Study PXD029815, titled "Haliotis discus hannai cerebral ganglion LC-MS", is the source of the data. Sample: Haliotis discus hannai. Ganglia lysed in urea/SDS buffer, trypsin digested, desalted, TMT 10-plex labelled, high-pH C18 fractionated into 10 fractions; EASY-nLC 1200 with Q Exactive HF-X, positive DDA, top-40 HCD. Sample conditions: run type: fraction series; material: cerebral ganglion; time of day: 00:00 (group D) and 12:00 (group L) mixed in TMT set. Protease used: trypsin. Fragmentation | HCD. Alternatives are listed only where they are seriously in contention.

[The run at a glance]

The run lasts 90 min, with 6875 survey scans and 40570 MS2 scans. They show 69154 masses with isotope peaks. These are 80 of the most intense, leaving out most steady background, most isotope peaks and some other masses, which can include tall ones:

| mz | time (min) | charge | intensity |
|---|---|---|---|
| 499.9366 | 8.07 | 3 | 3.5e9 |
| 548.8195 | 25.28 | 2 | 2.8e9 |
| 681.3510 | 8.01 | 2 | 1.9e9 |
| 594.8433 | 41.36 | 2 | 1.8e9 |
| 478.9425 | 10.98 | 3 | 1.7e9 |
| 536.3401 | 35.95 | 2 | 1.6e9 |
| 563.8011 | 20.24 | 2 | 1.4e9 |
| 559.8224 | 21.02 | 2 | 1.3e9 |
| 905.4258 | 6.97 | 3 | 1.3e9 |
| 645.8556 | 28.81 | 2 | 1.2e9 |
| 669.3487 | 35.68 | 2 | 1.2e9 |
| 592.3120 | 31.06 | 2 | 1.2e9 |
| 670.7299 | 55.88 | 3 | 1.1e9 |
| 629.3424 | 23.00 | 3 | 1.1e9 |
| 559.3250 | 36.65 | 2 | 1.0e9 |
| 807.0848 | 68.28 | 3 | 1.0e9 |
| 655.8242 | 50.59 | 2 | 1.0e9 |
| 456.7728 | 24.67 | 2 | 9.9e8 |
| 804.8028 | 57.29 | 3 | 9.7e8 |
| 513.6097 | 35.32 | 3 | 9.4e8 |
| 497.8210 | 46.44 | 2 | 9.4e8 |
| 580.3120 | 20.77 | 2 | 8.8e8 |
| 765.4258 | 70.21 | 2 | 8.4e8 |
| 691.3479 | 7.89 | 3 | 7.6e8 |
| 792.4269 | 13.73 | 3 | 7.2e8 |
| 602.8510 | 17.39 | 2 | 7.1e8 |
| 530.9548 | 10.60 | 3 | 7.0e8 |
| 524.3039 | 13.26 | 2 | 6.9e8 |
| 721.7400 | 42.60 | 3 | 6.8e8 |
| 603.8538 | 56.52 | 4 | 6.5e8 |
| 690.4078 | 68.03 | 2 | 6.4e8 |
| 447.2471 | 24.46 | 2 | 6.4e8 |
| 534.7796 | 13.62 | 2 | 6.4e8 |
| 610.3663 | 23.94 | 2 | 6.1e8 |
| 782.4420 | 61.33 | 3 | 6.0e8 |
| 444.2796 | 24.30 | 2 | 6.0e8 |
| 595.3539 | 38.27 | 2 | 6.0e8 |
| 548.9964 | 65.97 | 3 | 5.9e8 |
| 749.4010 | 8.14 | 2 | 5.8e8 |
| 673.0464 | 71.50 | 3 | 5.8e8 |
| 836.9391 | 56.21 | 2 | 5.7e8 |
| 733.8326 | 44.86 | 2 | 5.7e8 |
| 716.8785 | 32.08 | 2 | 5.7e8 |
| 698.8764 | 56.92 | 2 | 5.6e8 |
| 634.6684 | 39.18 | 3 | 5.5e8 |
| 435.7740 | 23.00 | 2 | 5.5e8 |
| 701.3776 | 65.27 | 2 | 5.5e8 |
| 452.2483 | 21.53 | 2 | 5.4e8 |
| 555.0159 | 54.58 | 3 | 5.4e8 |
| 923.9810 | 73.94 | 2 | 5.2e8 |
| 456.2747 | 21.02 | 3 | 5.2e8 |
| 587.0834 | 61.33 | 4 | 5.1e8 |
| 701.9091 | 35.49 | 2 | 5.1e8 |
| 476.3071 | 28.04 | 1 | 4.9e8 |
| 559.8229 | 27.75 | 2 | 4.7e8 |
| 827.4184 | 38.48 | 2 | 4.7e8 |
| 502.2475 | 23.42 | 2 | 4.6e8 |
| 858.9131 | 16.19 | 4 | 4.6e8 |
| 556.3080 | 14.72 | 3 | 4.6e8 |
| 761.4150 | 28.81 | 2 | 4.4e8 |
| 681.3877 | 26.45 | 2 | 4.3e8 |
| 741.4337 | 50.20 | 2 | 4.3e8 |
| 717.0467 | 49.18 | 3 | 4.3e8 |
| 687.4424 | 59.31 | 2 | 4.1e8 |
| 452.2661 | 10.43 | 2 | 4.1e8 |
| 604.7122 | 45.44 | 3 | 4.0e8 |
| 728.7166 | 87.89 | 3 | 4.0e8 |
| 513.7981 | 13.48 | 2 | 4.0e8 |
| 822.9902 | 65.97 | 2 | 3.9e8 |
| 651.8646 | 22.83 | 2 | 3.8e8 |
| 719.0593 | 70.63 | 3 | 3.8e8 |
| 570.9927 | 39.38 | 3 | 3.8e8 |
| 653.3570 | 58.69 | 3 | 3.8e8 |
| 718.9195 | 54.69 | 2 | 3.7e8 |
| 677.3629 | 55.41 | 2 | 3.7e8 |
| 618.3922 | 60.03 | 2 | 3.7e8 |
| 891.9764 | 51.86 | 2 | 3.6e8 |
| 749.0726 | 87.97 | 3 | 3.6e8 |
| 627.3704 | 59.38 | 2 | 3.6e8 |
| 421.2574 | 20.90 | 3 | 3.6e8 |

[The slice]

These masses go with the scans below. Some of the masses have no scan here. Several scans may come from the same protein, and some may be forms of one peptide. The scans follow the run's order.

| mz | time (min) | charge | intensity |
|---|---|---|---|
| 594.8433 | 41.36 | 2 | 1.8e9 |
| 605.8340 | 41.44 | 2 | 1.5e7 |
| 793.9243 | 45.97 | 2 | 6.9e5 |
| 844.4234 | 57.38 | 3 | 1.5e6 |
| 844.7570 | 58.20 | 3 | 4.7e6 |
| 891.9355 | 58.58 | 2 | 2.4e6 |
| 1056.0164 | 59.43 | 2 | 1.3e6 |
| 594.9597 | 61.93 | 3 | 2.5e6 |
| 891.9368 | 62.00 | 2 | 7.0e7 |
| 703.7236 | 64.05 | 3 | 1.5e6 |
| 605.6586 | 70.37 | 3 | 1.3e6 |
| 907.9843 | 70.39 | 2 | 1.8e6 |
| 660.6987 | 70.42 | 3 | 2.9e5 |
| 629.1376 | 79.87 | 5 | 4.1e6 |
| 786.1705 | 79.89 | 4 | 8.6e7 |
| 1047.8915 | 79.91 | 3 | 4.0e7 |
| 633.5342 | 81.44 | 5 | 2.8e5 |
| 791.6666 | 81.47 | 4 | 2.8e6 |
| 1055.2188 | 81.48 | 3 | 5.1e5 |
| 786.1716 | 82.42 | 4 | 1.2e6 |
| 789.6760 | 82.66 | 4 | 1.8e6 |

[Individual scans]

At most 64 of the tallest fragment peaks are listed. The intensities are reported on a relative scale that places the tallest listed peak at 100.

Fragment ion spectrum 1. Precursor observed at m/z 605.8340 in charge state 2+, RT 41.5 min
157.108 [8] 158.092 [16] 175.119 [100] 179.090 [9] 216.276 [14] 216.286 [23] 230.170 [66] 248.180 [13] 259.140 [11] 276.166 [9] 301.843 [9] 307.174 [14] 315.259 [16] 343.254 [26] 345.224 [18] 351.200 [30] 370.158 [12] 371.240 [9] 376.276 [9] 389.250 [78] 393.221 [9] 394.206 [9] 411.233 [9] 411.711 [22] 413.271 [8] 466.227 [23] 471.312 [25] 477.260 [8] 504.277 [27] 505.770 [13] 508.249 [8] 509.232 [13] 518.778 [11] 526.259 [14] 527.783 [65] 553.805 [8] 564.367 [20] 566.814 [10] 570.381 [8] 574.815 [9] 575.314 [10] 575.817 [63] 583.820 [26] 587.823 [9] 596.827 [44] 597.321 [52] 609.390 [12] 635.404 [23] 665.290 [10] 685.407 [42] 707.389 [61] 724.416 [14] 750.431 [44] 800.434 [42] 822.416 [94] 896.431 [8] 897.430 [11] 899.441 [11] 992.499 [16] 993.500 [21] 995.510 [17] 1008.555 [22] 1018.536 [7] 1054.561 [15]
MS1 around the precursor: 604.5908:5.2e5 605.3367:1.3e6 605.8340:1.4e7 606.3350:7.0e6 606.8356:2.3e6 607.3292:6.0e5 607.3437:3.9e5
First choice: (+229.16)-LQVDDLTR, carrying a sodium ion in place of a proton (+21.982 Da) at an undetermined site (probable)
From: Paramyosin (A0A286QYA2, Haliotis discus)
Labelled peaks:
157.108  y1-H2O
158.092  y1-NH3
175.119  y1
230.170  whole tag
259.140  y2-NH3
276.166  y2
315.259  a1
343.254  b1
371.240  y3-H2O
389.250  y3
471.312  b2
504.277  y4
570.381  b3
596.827  precursor-H2O++
597.321  precursor-NH3++
707.389  b4
822.416  b5
1018.536  b7-H2O

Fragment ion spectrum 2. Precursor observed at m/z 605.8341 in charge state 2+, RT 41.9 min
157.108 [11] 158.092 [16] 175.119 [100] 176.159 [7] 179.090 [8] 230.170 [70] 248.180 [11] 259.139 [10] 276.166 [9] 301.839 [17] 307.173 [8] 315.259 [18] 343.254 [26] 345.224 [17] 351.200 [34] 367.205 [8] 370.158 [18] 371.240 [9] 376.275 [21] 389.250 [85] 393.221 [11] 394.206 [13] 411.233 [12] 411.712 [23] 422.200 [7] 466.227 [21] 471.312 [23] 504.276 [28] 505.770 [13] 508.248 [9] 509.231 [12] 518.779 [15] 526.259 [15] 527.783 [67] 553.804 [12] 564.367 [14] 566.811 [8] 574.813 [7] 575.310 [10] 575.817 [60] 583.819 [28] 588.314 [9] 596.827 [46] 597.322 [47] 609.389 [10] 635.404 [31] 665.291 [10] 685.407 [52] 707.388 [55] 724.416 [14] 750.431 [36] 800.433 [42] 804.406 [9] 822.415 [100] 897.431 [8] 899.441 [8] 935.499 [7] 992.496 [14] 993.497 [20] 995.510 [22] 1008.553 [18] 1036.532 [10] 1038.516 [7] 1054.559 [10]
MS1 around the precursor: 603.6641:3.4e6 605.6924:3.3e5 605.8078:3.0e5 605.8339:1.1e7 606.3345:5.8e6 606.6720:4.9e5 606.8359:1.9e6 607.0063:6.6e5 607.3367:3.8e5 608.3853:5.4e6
Same precursor as scan 1 and at about the same time. Shared peaks include that scan's b1, b2, b4, b5, y1, y2, y3 and y4.
First choice: (+229.16)-LQVDDLTR with a sodium ion in place of a proton (+21.982 Da); the site is not settled (probable)
From: Paramyosin (A0A286QYA2, Haliotis discus)
Labelled peaks:
157.108  y1-H2O
158.092  y1-NH3
175.119  y1
230.170  whole tag
259.139  y2-NH3
276.166  y2
315.259  a1
343.254  b1
371.240  y3-H2O
389.250  y3
471.312  b2
504.276  y4
596.827  precursor-H2O++
597.322  precursor-NH3++
707.388  b4
804.406  b5-H2O
822.415  b5
935.499  b6

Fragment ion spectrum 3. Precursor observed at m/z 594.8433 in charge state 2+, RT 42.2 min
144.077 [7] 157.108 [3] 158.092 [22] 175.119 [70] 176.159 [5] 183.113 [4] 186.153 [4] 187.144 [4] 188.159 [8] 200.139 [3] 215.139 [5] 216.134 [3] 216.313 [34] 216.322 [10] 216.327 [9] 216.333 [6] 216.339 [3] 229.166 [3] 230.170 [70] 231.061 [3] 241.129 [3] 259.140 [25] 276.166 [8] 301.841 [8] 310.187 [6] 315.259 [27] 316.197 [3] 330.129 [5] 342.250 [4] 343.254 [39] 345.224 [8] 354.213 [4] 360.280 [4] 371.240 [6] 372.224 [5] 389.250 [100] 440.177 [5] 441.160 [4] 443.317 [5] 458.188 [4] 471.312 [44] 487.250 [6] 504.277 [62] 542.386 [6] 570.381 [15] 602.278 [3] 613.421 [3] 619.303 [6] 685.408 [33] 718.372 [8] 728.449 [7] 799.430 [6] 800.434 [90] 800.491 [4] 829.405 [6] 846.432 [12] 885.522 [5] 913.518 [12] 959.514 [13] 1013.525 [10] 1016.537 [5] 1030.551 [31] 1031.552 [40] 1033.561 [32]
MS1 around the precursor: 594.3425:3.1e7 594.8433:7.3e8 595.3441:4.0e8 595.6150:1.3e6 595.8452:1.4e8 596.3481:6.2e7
Against scan 1, this peptide measures about 21.98 Da lighter. The peaks in common include that scan's b1, b2, b3, y1, y2, y3 and y4. Moved by the same mass: scan 1's b4 to 685.408, b5 to 800.434.
First choice: (+229.16)-LQVDDLTR (confident)
From: Paramyosin (A0A286QYA2, Haliotis discus)
Labelled peaks:
157.108  y1-H2O
158.092  y1-NH3
175.119  y1
187.144  int LT-CO
215.139  int LT
230.170  whole tag
231.061  int DD
259.140  y2-NH3
276.166  y2
315.259  a1
330.129  int VDD
343.254  b1
371.240  y3-H2O
372.224  y3-NH3
389.250  y3
443.317  a2
458.188  int QVDD
471.312  b2
487.250  y4-NH3
504.277  y4
542.386  a3
570.381  b3
602.278  y5-NH3
619.303  y5
685.408  b4
718.372  y6
800.434  b5
829.405  y7-NH3
846.432  y7
885.522  a6
913.518  b6

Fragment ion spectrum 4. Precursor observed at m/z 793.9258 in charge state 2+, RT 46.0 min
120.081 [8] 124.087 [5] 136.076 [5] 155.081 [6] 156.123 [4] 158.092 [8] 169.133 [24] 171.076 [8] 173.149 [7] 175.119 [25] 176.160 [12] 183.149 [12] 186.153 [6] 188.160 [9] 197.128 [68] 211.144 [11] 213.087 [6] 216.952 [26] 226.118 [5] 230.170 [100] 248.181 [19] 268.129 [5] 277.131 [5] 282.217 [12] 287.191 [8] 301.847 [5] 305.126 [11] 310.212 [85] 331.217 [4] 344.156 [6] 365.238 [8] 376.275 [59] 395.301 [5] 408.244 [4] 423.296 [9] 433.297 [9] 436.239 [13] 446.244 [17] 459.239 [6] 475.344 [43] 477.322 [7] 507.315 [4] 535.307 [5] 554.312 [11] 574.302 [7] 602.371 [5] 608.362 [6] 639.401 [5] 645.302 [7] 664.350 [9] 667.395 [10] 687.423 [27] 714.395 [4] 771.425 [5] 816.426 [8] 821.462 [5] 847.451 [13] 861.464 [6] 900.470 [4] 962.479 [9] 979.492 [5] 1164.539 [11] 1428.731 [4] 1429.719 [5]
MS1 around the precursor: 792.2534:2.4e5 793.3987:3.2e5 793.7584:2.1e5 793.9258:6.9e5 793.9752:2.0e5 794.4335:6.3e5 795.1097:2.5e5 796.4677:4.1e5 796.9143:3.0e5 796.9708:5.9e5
First choice: (+229.16)-TDQLEYMTK(+229.16) (confident)
From: Paramyosin (A0A286QYA2, Haliotis discus)
Labelled peaks:
136.076  immonium Y
230.170  whole tag
331.217  b1
376.275  y1
446.244  b2
477.322  y2
574.302  b3
608.362  y3
771.425  y4
816.426  b5
900.470  y5
979.492  b6

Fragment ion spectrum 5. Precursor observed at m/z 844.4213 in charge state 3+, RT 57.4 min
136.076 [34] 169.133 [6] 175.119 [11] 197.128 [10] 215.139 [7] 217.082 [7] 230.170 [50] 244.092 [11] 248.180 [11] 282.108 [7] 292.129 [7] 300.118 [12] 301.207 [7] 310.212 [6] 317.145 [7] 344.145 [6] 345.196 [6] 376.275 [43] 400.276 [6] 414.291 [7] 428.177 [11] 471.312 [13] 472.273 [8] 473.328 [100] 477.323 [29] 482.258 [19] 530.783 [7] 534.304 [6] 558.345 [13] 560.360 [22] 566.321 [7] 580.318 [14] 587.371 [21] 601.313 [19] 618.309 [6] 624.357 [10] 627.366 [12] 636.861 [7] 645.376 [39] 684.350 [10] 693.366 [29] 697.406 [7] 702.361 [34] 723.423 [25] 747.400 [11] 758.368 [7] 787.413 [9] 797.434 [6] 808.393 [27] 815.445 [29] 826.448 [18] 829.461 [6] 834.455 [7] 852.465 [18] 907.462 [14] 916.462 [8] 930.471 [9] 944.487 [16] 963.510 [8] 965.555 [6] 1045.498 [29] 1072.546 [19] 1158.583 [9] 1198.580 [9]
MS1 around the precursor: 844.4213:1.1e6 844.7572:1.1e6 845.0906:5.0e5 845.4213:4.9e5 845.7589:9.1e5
First choice: (+229.16)-NQETIN(+0.98)DLTDQLEYM(+15.99)TK(+229.16) (confident)
From: Paramyosin (A0A286QYA2, Haliotis discus)
Labelled peaks:
136.076  immonium Y
230.170  whole tag
344.145  int IN(+0.98)D
376.275  y1
472.273  b2
477.323  y2
560.360  y3-CH4SO
601.313  b3
624.357  y3
684.350  b4-H2O
702.361  b4
723.423  y4-CH4SO
797.434  b5-H2O
815.445  b5
852.465  y5-CH4SO
916.462  y5
930.471  b6
965.555  y6-CH4SO
1045.498  b7
1158.583  b8

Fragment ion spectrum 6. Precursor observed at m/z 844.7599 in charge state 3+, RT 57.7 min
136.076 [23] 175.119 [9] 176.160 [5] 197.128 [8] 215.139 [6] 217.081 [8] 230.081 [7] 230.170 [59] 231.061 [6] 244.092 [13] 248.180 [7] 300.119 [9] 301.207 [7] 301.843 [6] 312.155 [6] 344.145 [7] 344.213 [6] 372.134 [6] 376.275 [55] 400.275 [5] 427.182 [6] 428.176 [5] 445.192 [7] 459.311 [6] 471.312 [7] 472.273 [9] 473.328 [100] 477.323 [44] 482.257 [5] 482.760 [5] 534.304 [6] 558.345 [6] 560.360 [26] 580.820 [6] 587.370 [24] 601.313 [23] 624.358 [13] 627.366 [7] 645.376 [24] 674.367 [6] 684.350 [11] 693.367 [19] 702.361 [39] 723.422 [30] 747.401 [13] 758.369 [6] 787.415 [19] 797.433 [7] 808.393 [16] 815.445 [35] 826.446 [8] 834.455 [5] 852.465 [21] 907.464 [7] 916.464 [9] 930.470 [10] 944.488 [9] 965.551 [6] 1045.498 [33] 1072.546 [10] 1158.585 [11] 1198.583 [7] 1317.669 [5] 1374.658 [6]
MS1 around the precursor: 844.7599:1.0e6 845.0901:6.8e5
First choice: (+229.16)-NQETIN(+0.98)DLTDQLEYM(+15.99)TK(+229.16) isolated at M+1 (probable)
From: Paramyosin (A0A286QYA2, Haliotis discus)
Labelled peaks:
136.076  immonium Y
230.170  whole tag
344.145  int IN(+0.98)D
344.213  b1
376.275  y1
445.192  int TIN(+0.98)D
459.311  y2-H2O
472.273  b2
477.323  y2
560.360  y3-CH4SO
601.313  b3
624.358  y3
674.367  a4
684.350  b4-H2O
702.361  b4
723.422  y4-CH4SO
787.415  y4
797.433  b5-H2O
815.445  b5
852.465  y5-CH4SO
916.464  y5
930.470  b6
965.551  y6-CH4SO
1045.498  b7
1158.585  b8
1374.658  b10

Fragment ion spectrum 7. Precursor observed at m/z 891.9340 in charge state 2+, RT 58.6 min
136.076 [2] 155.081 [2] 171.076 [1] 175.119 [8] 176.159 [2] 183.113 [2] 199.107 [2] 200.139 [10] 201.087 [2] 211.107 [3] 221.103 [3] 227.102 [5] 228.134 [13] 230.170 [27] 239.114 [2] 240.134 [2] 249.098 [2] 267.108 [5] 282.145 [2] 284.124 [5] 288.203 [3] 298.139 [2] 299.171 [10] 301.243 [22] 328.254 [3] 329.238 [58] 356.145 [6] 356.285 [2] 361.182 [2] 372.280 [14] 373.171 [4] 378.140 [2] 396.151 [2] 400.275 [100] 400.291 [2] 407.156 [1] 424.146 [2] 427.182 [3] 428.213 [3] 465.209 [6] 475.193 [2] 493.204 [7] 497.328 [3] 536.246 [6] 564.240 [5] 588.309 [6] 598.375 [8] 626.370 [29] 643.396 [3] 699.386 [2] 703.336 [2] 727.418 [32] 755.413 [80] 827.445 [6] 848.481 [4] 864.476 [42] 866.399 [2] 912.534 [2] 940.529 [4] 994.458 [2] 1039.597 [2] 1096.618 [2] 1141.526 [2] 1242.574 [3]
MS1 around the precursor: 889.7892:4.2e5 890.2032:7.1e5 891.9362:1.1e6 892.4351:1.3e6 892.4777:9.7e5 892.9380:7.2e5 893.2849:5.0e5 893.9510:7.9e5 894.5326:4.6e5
First choice: NLAEITFQYDQVADR (probable)
From: Paramyosin (A0A286QYA2, Haliotis discus)
Labelled peaks:
136.076  immonium Y
175.119  y1
200.139  a2
211.107  b2-NH3
228.134  b2
282.145  b3-NH3
299.171  b3
361.182  y3
428.213  b4
588.309  y5
703.336  y6
866.399  y7
994.458  y8
1141.526  y9
1242.574  y10

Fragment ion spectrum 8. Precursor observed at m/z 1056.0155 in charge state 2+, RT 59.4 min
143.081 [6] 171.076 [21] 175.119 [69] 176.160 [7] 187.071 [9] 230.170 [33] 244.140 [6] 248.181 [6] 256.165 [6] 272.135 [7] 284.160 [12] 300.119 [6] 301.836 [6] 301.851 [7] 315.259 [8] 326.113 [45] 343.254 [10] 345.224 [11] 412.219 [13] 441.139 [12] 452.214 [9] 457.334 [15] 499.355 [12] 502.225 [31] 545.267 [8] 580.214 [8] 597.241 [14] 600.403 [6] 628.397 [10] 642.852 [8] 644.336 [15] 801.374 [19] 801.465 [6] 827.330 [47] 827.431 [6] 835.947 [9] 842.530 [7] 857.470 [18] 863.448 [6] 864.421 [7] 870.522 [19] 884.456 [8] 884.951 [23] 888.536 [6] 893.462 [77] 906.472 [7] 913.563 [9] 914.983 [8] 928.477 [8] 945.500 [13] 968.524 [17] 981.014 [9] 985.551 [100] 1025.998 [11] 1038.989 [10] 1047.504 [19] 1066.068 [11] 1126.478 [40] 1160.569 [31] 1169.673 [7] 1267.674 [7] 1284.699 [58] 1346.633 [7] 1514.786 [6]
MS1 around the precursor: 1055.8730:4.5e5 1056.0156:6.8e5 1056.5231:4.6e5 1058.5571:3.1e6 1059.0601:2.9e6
First choice: (+229.16)-IRELEDALDTERDC(+47.98)R (probable)
From: Paramyosin (A0A286QYA2, Haliotis discus)
Labelled peaks:
175.119  y1
187.071  int DA
230.170  whole tag
244.140  int RD-CO
272.135  int RD
315.259  a1
326.113  y2
343.254  b1
441.139  y3
499.355  b2
502.225  int DTER
580.214  y4-NH3
597.241  y4
600.403  a3
628.397  b3
642.852  b9++
827.330  y6
827.431  b12-NH3++
835.947  b12++
842.530  a5
870.522  b5
884.456  b13-H2O++
884.951  b13-NH3++
893.462  b13++
968.524  b6-NH3
985.551  b6
1047.504  precursor-NH3++
1126.478  y9
1169.673  b8
1267.674  b9-NH3
1284.699  b9
1514.786  b11

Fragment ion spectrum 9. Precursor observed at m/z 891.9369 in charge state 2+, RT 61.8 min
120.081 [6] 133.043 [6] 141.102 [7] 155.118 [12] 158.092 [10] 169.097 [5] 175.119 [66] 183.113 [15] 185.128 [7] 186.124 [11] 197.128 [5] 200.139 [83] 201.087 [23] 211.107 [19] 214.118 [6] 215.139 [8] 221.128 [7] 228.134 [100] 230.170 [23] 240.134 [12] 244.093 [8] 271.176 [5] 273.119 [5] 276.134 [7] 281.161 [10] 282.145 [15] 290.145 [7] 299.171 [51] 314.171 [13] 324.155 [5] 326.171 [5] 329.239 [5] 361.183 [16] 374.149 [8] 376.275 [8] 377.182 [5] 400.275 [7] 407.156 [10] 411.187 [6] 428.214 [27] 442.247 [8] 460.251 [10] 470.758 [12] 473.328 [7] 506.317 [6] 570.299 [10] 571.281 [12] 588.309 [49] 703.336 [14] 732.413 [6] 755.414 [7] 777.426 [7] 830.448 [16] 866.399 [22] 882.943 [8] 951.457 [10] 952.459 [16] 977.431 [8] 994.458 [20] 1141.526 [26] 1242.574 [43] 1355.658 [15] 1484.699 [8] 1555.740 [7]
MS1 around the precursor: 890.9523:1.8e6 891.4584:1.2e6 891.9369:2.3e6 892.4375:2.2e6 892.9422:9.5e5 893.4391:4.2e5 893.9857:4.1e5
Same precursor as scan 7, but 3 min later. The peaks in common include that scan's y1, y3, y5, y6, y7, y8, y9 and y10.
First choice: NLAEITFQYDQVADR (confident)
From: Paramyosin (A0A286QYA2, Haliotis discus)
Labelled peaks:
120.081  immonium F
158.092  y1-NH3
175.119  y1
185.128  int LA
197.128  int IT-H2O
200.139  a2
201.087  int AE
211.107  b2-NH3
215.139  int IT
228.134  b2
244.093  int DQ
271.176  a3
273.119  y2-NH3
276.134  int FQ
281.161  b3-H2O
282.145  b3-NH3
290.145  y2
299.171  b3
314.171  int LAE
361.183  y3
377.182  int TFQ
407.156  int QYD
411.187  b4-NH3
428.214  b4
460.251  y4
570.299  y5-H2O
571.281  y5-NH3
588.309  y5
703.336  y6
866.399  y7
977.431  y8-NH3
994.458  y8
1141.526  y9
1242.574  y10
1355.658  y11
1484.699  y12
1555.740  y13

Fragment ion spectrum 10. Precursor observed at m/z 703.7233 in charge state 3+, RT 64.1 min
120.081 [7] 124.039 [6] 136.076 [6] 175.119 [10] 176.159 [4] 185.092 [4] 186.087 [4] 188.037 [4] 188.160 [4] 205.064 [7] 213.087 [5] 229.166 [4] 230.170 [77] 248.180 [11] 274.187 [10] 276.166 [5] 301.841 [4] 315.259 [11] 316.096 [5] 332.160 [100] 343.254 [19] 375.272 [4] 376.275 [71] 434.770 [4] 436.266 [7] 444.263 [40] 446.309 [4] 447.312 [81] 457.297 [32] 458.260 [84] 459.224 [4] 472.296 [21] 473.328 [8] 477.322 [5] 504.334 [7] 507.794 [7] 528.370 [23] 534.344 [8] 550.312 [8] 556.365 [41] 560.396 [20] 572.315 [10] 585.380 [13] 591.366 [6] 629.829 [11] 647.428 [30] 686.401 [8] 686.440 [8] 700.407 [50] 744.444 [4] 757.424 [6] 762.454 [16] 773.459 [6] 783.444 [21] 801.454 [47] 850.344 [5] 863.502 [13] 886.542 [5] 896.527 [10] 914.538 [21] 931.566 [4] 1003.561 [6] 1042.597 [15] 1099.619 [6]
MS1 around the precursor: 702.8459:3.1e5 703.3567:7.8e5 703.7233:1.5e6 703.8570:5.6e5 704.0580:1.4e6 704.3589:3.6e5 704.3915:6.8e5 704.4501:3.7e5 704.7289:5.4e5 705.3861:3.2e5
First choice: (+229.16)-IEIDTLQGM(+15.99)TDSLAK(+229.16) (confident)
From: Paramyosin (A0A286QYA2, Haliotis discus)
Labelled peaks:
186.087  int QG
205.064  int GM(+15.99)
230.170  whole tag
315.259  a1
343.254  b1
376.275  y1
447.312  y2
472.296  b2
560.396  y3
585.380  b3
647.428  y4
700.407  b4
744.444  y5-H2O
762.454  y5
773.459  a5
783.444  b5-H2O
801.454  b5
863.502  y6
886.542  a6
896.527  b6-H2O
914.538  b6
1003.561  y8-CH4SO
1042.597  b7
1099.619  b8

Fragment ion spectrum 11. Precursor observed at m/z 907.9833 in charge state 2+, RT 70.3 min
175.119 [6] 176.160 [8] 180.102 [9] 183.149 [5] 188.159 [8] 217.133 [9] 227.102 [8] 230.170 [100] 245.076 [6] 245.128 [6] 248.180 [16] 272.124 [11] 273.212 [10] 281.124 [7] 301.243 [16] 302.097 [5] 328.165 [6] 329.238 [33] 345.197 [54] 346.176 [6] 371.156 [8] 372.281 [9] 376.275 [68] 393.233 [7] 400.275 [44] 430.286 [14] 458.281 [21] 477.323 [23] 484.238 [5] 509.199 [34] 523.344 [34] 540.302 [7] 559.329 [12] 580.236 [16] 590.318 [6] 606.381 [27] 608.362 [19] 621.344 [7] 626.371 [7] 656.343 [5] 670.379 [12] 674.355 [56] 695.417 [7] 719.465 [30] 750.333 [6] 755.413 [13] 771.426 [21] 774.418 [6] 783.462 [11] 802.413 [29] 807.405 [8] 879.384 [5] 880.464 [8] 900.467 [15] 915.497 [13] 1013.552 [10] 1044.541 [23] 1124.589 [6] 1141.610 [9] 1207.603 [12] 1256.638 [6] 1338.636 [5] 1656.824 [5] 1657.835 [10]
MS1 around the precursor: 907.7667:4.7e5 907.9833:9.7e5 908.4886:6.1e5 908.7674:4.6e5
Against scan 4, the neutral mass is about 228.12 Da heavier. The peaks in common include that scan's y1, y2, y3, y4 and y5. Moved by the same mass: that scan's b1 to 559.329 (b3 here), b2 to 674.355 (b4 here), b3 to 802.413 (b5 here), b5 to 1044.541 (b7 here), b6 to 1207.603 (b8 here).
First choice: (+229.16)-DLTDQLEYMTK(+229.16) (confident)
From: Paramyosin (A0A286QYA2, Haliotis discus)
Labelled peaks:
230.170  whole tag
345.197  b1
376.275  y1
430.286  a2
458.281  b2
477.323  y2
559.329  b3
608.362  y3
656.343  b4-H2O
674.355  b4
771.426  y4
774.418  a5
802.413  b5
900.467  y5
915.497  b6
1013.552  y6
1044.541  b7
1124.589  y7-NH3
1141.610  y7
1207.603  b8
1256.638  y8
1338.636  b9

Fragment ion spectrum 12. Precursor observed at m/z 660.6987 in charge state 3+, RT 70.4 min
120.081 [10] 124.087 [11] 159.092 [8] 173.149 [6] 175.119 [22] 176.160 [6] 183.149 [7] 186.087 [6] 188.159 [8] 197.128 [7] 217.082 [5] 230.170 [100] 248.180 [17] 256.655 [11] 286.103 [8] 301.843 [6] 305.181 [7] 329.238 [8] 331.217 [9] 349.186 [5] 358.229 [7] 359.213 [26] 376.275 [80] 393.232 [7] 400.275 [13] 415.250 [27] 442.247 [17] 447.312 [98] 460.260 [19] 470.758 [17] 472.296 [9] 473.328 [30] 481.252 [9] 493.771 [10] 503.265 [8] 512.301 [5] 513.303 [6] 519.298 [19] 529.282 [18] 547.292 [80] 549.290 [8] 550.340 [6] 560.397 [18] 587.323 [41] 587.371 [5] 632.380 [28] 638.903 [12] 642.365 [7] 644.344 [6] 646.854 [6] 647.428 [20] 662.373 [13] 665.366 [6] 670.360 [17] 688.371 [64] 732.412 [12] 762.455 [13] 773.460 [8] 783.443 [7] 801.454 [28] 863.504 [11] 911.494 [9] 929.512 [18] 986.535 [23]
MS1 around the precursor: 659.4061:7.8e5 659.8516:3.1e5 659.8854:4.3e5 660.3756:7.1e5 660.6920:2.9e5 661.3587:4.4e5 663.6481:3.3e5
Against scan 10, this peptide measures about 129.07 Da lighter. The peaks in common include that scan's y1, y2, y3, y4, y5 and y6.
First choice: (+229.16)-EIDTLQGMTDSLAK(+229.16) (confident)
From: Paramyosin (A0A286QYA2, Haliotis discus)
Labelled peaks:
186.087  int QG
217.082  int DT
230.170  whole tag
331.217  a1
359.213  b1
376.275  y1
447.312  y2
472.296  b2
560.397  y3
587.323  b3
646.854  y10++
647.428  y4
670.360  b4-H2O
688.371  b4
762.455  y5
773.460  a5
783.443  b5-H2O
801.454  b5
863.504  y6
911.494  b6-H2O
929.512  b6
986.535  b7

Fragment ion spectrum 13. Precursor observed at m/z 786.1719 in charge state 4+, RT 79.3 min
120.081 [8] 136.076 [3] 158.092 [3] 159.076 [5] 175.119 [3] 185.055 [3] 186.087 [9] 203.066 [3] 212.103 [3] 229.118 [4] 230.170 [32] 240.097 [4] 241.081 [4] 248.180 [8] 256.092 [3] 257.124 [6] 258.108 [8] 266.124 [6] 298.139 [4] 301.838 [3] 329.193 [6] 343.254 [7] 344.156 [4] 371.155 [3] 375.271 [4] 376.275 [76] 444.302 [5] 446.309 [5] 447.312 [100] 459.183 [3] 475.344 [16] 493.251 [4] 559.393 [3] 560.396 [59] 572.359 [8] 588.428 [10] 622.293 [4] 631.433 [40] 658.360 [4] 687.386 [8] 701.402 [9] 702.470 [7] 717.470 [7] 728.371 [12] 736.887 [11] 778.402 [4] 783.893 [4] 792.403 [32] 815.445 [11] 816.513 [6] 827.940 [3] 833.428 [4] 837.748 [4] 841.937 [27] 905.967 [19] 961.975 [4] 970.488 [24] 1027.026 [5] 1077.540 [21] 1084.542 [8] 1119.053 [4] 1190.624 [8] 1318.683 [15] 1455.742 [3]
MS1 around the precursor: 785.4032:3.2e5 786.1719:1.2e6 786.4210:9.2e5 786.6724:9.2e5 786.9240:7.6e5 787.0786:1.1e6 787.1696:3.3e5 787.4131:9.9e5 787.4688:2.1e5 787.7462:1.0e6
First choice: (+229.16)-LTQENFDLQHQVQELDSANAALAK(+229.16) (confident)
From: Paramyosin (A0A286QYA2, Haliotis discus)
Labelled peaks:
120.081  immonium F
158.092  int AN-CO
159.076  int SA
185.055  int DS-H2O
186.087  int AN
203.066  int DS
229.118  int DL
230.170  whole tag
240.097  int QE-H2O
257.124  int ANA
258.108  int QE
266.124  int QH
343.254  b1
344.156  int SANA
376.275  y1
444.302  b2
447.312  y2
493.251  int QHQV
560.396  y3
572.359  b3
631.433  y4
701.402  b4
702.470  y5
728.371  b10++
783.893  b11-NH3++
792.403  b11++
815.445  b5
816.513  y6
833.428  b12-NH3++
841.937  b12++
905.967  b13++
961.975  b14-NH3++
970.488  b14++
1027.026  b15++
1077.540  b7
1084.542  b16++
1119.053  b17-H2O++
1190.624  b8
1318.683  b9
1455.742  b10

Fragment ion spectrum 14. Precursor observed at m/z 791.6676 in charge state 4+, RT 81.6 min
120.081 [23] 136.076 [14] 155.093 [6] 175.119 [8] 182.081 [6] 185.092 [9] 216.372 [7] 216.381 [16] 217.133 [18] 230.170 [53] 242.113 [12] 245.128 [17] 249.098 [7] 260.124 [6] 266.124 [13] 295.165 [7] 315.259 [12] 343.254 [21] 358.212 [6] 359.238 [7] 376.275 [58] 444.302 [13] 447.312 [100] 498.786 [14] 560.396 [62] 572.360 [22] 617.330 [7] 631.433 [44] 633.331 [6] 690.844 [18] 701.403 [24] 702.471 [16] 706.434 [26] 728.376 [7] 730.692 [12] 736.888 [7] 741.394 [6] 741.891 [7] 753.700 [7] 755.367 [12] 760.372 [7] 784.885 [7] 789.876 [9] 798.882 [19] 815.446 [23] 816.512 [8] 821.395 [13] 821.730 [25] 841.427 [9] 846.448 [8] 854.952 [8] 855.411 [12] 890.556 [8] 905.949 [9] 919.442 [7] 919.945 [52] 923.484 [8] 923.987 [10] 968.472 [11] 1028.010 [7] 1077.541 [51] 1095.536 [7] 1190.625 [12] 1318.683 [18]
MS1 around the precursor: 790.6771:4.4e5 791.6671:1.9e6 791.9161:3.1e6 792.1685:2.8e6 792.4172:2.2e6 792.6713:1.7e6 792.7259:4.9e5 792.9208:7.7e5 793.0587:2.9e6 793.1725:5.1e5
Compared with scan 13, the neutral mass is about 21.98 Da heavier. Recurring here: scan 13's b9, b10++, y1, y2, y3, y4, y5 and y6. Moved by the same mass, divided by the ion's charge: that scan's b16++ to 1095.536.
First choice: (+229.16)-LTQENFDLQHQVQELDSANAALAK(+229.16) with a sodium ion in place of a proton (+21.982 Da); the site is not settled (probable)
From: Paramyosin (A0A286QYA2, Haliotis discus)
Labelled peaks:
120.081  immonium F
230.170  whole tag
266.124  int QH
315.259  a1
343.254  b1
376.275  y1
444.302  b2
447.312  y2
560.396  y3
572.360  b3
631.433  y4
701.403  b4
702.471  y5
728.376  b10++
741.394  y12++
741.891  y12++ isotope
815.446  b5
816.512  y6
846.448  y14-NH3++
854.952  y14++
923.484  y15++
923.987  y15++ isotope
1077.541  b7
1095.536  b16++
1190.625  b8
1318.683  b9

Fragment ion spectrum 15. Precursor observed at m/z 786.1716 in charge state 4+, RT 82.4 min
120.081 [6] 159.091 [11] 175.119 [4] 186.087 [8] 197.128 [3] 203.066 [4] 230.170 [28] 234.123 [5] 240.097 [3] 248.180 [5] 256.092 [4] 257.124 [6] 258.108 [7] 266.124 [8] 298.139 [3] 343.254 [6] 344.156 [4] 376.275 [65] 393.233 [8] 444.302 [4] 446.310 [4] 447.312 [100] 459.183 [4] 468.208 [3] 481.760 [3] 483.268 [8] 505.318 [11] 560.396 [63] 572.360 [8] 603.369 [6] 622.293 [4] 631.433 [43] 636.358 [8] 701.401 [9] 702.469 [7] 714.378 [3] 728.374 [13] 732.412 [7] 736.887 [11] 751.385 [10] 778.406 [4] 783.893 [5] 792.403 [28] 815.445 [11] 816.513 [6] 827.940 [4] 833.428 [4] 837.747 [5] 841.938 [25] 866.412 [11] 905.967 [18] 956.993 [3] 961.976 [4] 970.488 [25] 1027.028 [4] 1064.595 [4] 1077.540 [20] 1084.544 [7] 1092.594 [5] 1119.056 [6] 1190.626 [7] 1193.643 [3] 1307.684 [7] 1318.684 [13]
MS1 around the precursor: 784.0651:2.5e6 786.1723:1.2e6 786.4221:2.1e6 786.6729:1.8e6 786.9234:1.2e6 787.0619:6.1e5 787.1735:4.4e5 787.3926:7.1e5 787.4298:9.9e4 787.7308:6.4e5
The same precursor as scan 13, but 3 min later. Recurring here: that scan's b15++, b16++, y1, y2, y3, y4, y5 and y6.
First choice: (+229.16)-LTQENFDLQHQVQELDSANAALAK(+229.16) (confident)
From: Paramyosin (A0A286QYA2, Haliotis discus)
Labelled peaks:
120.081  immonium F
186.087  int AN
203.066  int DS
230.170  whole tag
240.097  int QE-H2O
257.124  int ANA
258.108  int QE
266.124  int QH
343.254  b1
344.156  int SANA
376.275  y1
444.302  b2
447.312  y2
560.396  y3
572.360  b3
631.433  y4
701.401  b4
702.469  y5
728.374  b10++
783.893  b11-NH3++
792.403  b11++
815.445  b5
816.513  y6
833.428  b12-NH3++
841.938  b12++
905.967  b13++
961.976  b14-NH3++
970.488  b14++
1027.028  b15++
1077.540  b7
1084.544  b16++
1119.056  b17-H2O++
1190.626  b8
1318.684  b9

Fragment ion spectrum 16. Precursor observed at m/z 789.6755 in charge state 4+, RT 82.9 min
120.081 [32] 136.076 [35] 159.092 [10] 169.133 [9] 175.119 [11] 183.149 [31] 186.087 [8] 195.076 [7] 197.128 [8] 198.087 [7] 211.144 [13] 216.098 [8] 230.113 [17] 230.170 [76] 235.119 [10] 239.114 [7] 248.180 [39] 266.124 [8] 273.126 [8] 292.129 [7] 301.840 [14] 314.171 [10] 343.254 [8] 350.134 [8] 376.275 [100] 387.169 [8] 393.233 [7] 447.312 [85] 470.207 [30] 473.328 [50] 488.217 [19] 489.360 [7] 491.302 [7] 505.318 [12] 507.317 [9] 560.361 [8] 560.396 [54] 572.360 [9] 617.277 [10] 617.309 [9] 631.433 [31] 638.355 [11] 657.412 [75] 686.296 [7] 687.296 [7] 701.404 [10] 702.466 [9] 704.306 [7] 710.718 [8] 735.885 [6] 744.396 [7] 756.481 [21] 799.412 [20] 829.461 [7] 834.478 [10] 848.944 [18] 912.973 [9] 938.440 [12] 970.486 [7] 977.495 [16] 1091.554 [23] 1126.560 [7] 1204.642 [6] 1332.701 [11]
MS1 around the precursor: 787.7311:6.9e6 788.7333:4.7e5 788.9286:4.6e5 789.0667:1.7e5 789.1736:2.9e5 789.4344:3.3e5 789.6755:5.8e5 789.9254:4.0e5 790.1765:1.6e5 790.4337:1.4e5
First choice: (+229.16)-LTQE(+14.02)NFDLQHQVQELDSANAALAK(+229.16) (possible); or (+229.16)-LTQENFD(+14.02)LQHQVQELDSANAALAK(+229.16) (unlikely)
The peaks do not settle the modification site.
From: Paramyosin (A0A286QYA2, Haliotis discus), if the peptide is right
Labelled peaks (top candidate):
120.081  immonium F
230.170  whole tag
343.254  b1
376.275  y1
447.312  y2
560.396  y3
572.360  b3
631.433  y4
702.466  y5
799.412  b11++
829.461  b5
848.944  b12++
912.973  b13++
977.495  b14++
1091.554  b7
1126.560  b17-NH3++
1204.642  b8
1332.701  b9

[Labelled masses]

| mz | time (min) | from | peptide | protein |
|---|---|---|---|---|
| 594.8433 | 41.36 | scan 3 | (+229.16)-LQVDDLTR | Paramyosin (A0A286QYA2) |
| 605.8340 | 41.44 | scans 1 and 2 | (+229.16)-LQVDDLTR with a sodium ion in place of a proton (+21.982 Da) (unlocalised) | Paramyosin (A0A286QYA2) |
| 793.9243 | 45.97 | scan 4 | (+229.16)-TDQLEYMTK(+229.16) | Paramyosin (A0A286QYA2) |
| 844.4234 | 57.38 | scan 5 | (+229.16)-NQETIN(+0.98)DLTDQLEYM(+15.99)TK(+229.16) | Paramyosin (A0A286QYA2) |
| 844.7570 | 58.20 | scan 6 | (+229.16)-NQETIN(+0.98)DLTDQLEYM(+15.99)TK(+229.16) isolated at M+1 | Paramyosin (A0A286QYA2) |
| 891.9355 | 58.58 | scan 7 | NLAEITFQYDQVADR | Paramyosin (A0A286QYA2) |
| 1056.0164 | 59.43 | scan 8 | (+229.16)-IRELEDALDTERDC(+47.98)R | Paramyosin (A0A286QYA2) |
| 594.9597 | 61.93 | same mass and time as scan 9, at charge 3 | NLAEITFQYDQVADR | Paramyosin (A0A286QYA2) |
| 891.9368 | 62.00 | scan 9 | NLAEITFQYDQVADR | Paramyosin (A0A286QYA2) |
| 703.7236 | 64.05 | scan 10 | (+229.16)-IEIDTLQGM(+15.99)TDSLAK(+229.16) | Paramyosin (A0A286QYA2) |
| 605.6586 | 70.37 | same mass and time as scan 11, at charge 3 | (+229.16)-DLTDQLEYMTK(+229.16) | Paramyosin (A0A286QYA2) |
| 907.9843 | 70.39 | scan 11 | (+229.16)-DLTDQLEYMTK(+229.16) | Paramyosin (A0A286QYA2) |
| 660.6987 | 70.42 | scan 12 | (+229.16)-EIDTLQGMTDSLAK(+229.16) | Paramyosin (A0A286QYA2) |
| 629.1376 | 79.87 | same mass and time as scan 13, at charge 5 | (+229.16)-LTQENFDLQHQVQELDSANAALAK(+229.16) | Paramyosin (A0A286QYA2) |
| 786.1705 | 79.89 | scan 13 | (+229.16)-LTQENFDLQHQVQELDSANAALAK(+229.16) | Paramyosin (A0A286QYA2) |
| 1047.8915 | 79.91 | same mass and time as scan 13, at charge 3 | (+229.16)-LTQENFDLQHQVQELDSANAALAK(+229.16) | Paramyosin (A0A286QYA2) |
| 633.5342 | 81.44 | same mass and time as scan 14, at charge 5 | (+229.16)-LTQENFDLQHQVQELDSANAALAK(+229.16), carrying a sodium ion in place of a proton (+21.982 Da) at an undetermined site | Paramyosin (A0A286QYA2) |
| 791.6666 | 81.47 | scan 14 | (+229.16)-LTQENFDLQHQVQELDSANAALAK(+229.16) + a sodium ion in place of a proton (+21.982 Da) (site open) | Paramyosin (A0A286QYA2) |
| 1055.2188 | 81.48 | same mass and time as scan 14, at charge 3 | (+229.16)-LTQENFDLQHQVQELDSANAALAK(+229.16) with a sodium ion in place of a proton (+21.982 Da) (unlocalised) | Paramyosin (A0A286QYA2) |
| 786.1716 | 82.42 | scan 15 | (+229.16)-LTQENFDLQHQVQELDSANAALAK(+229.16) | Paramyosin (A0A286QYA2) |
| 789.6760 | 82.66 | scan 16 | (+229.16)-LTQE(+14.02)NFDLQHQVQELDSANAALAK(+229.16) (only a guess) | Paramyosin (A0A286QYA2), if the peptide is right |

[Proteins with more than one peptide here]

- Scans 1, 2, 3, 4, 5, 6, 7, 8, 9, 10, 11, 12, 13, 14 and 15: 9 peptides of Paramyosin (A0A286QYA2, Haliotis discus). These scans cover residues 37-51, 57-71, 118-134, 148-162, 183-190 and 202-225 of its 860 residues. Scan 16 may belong here too.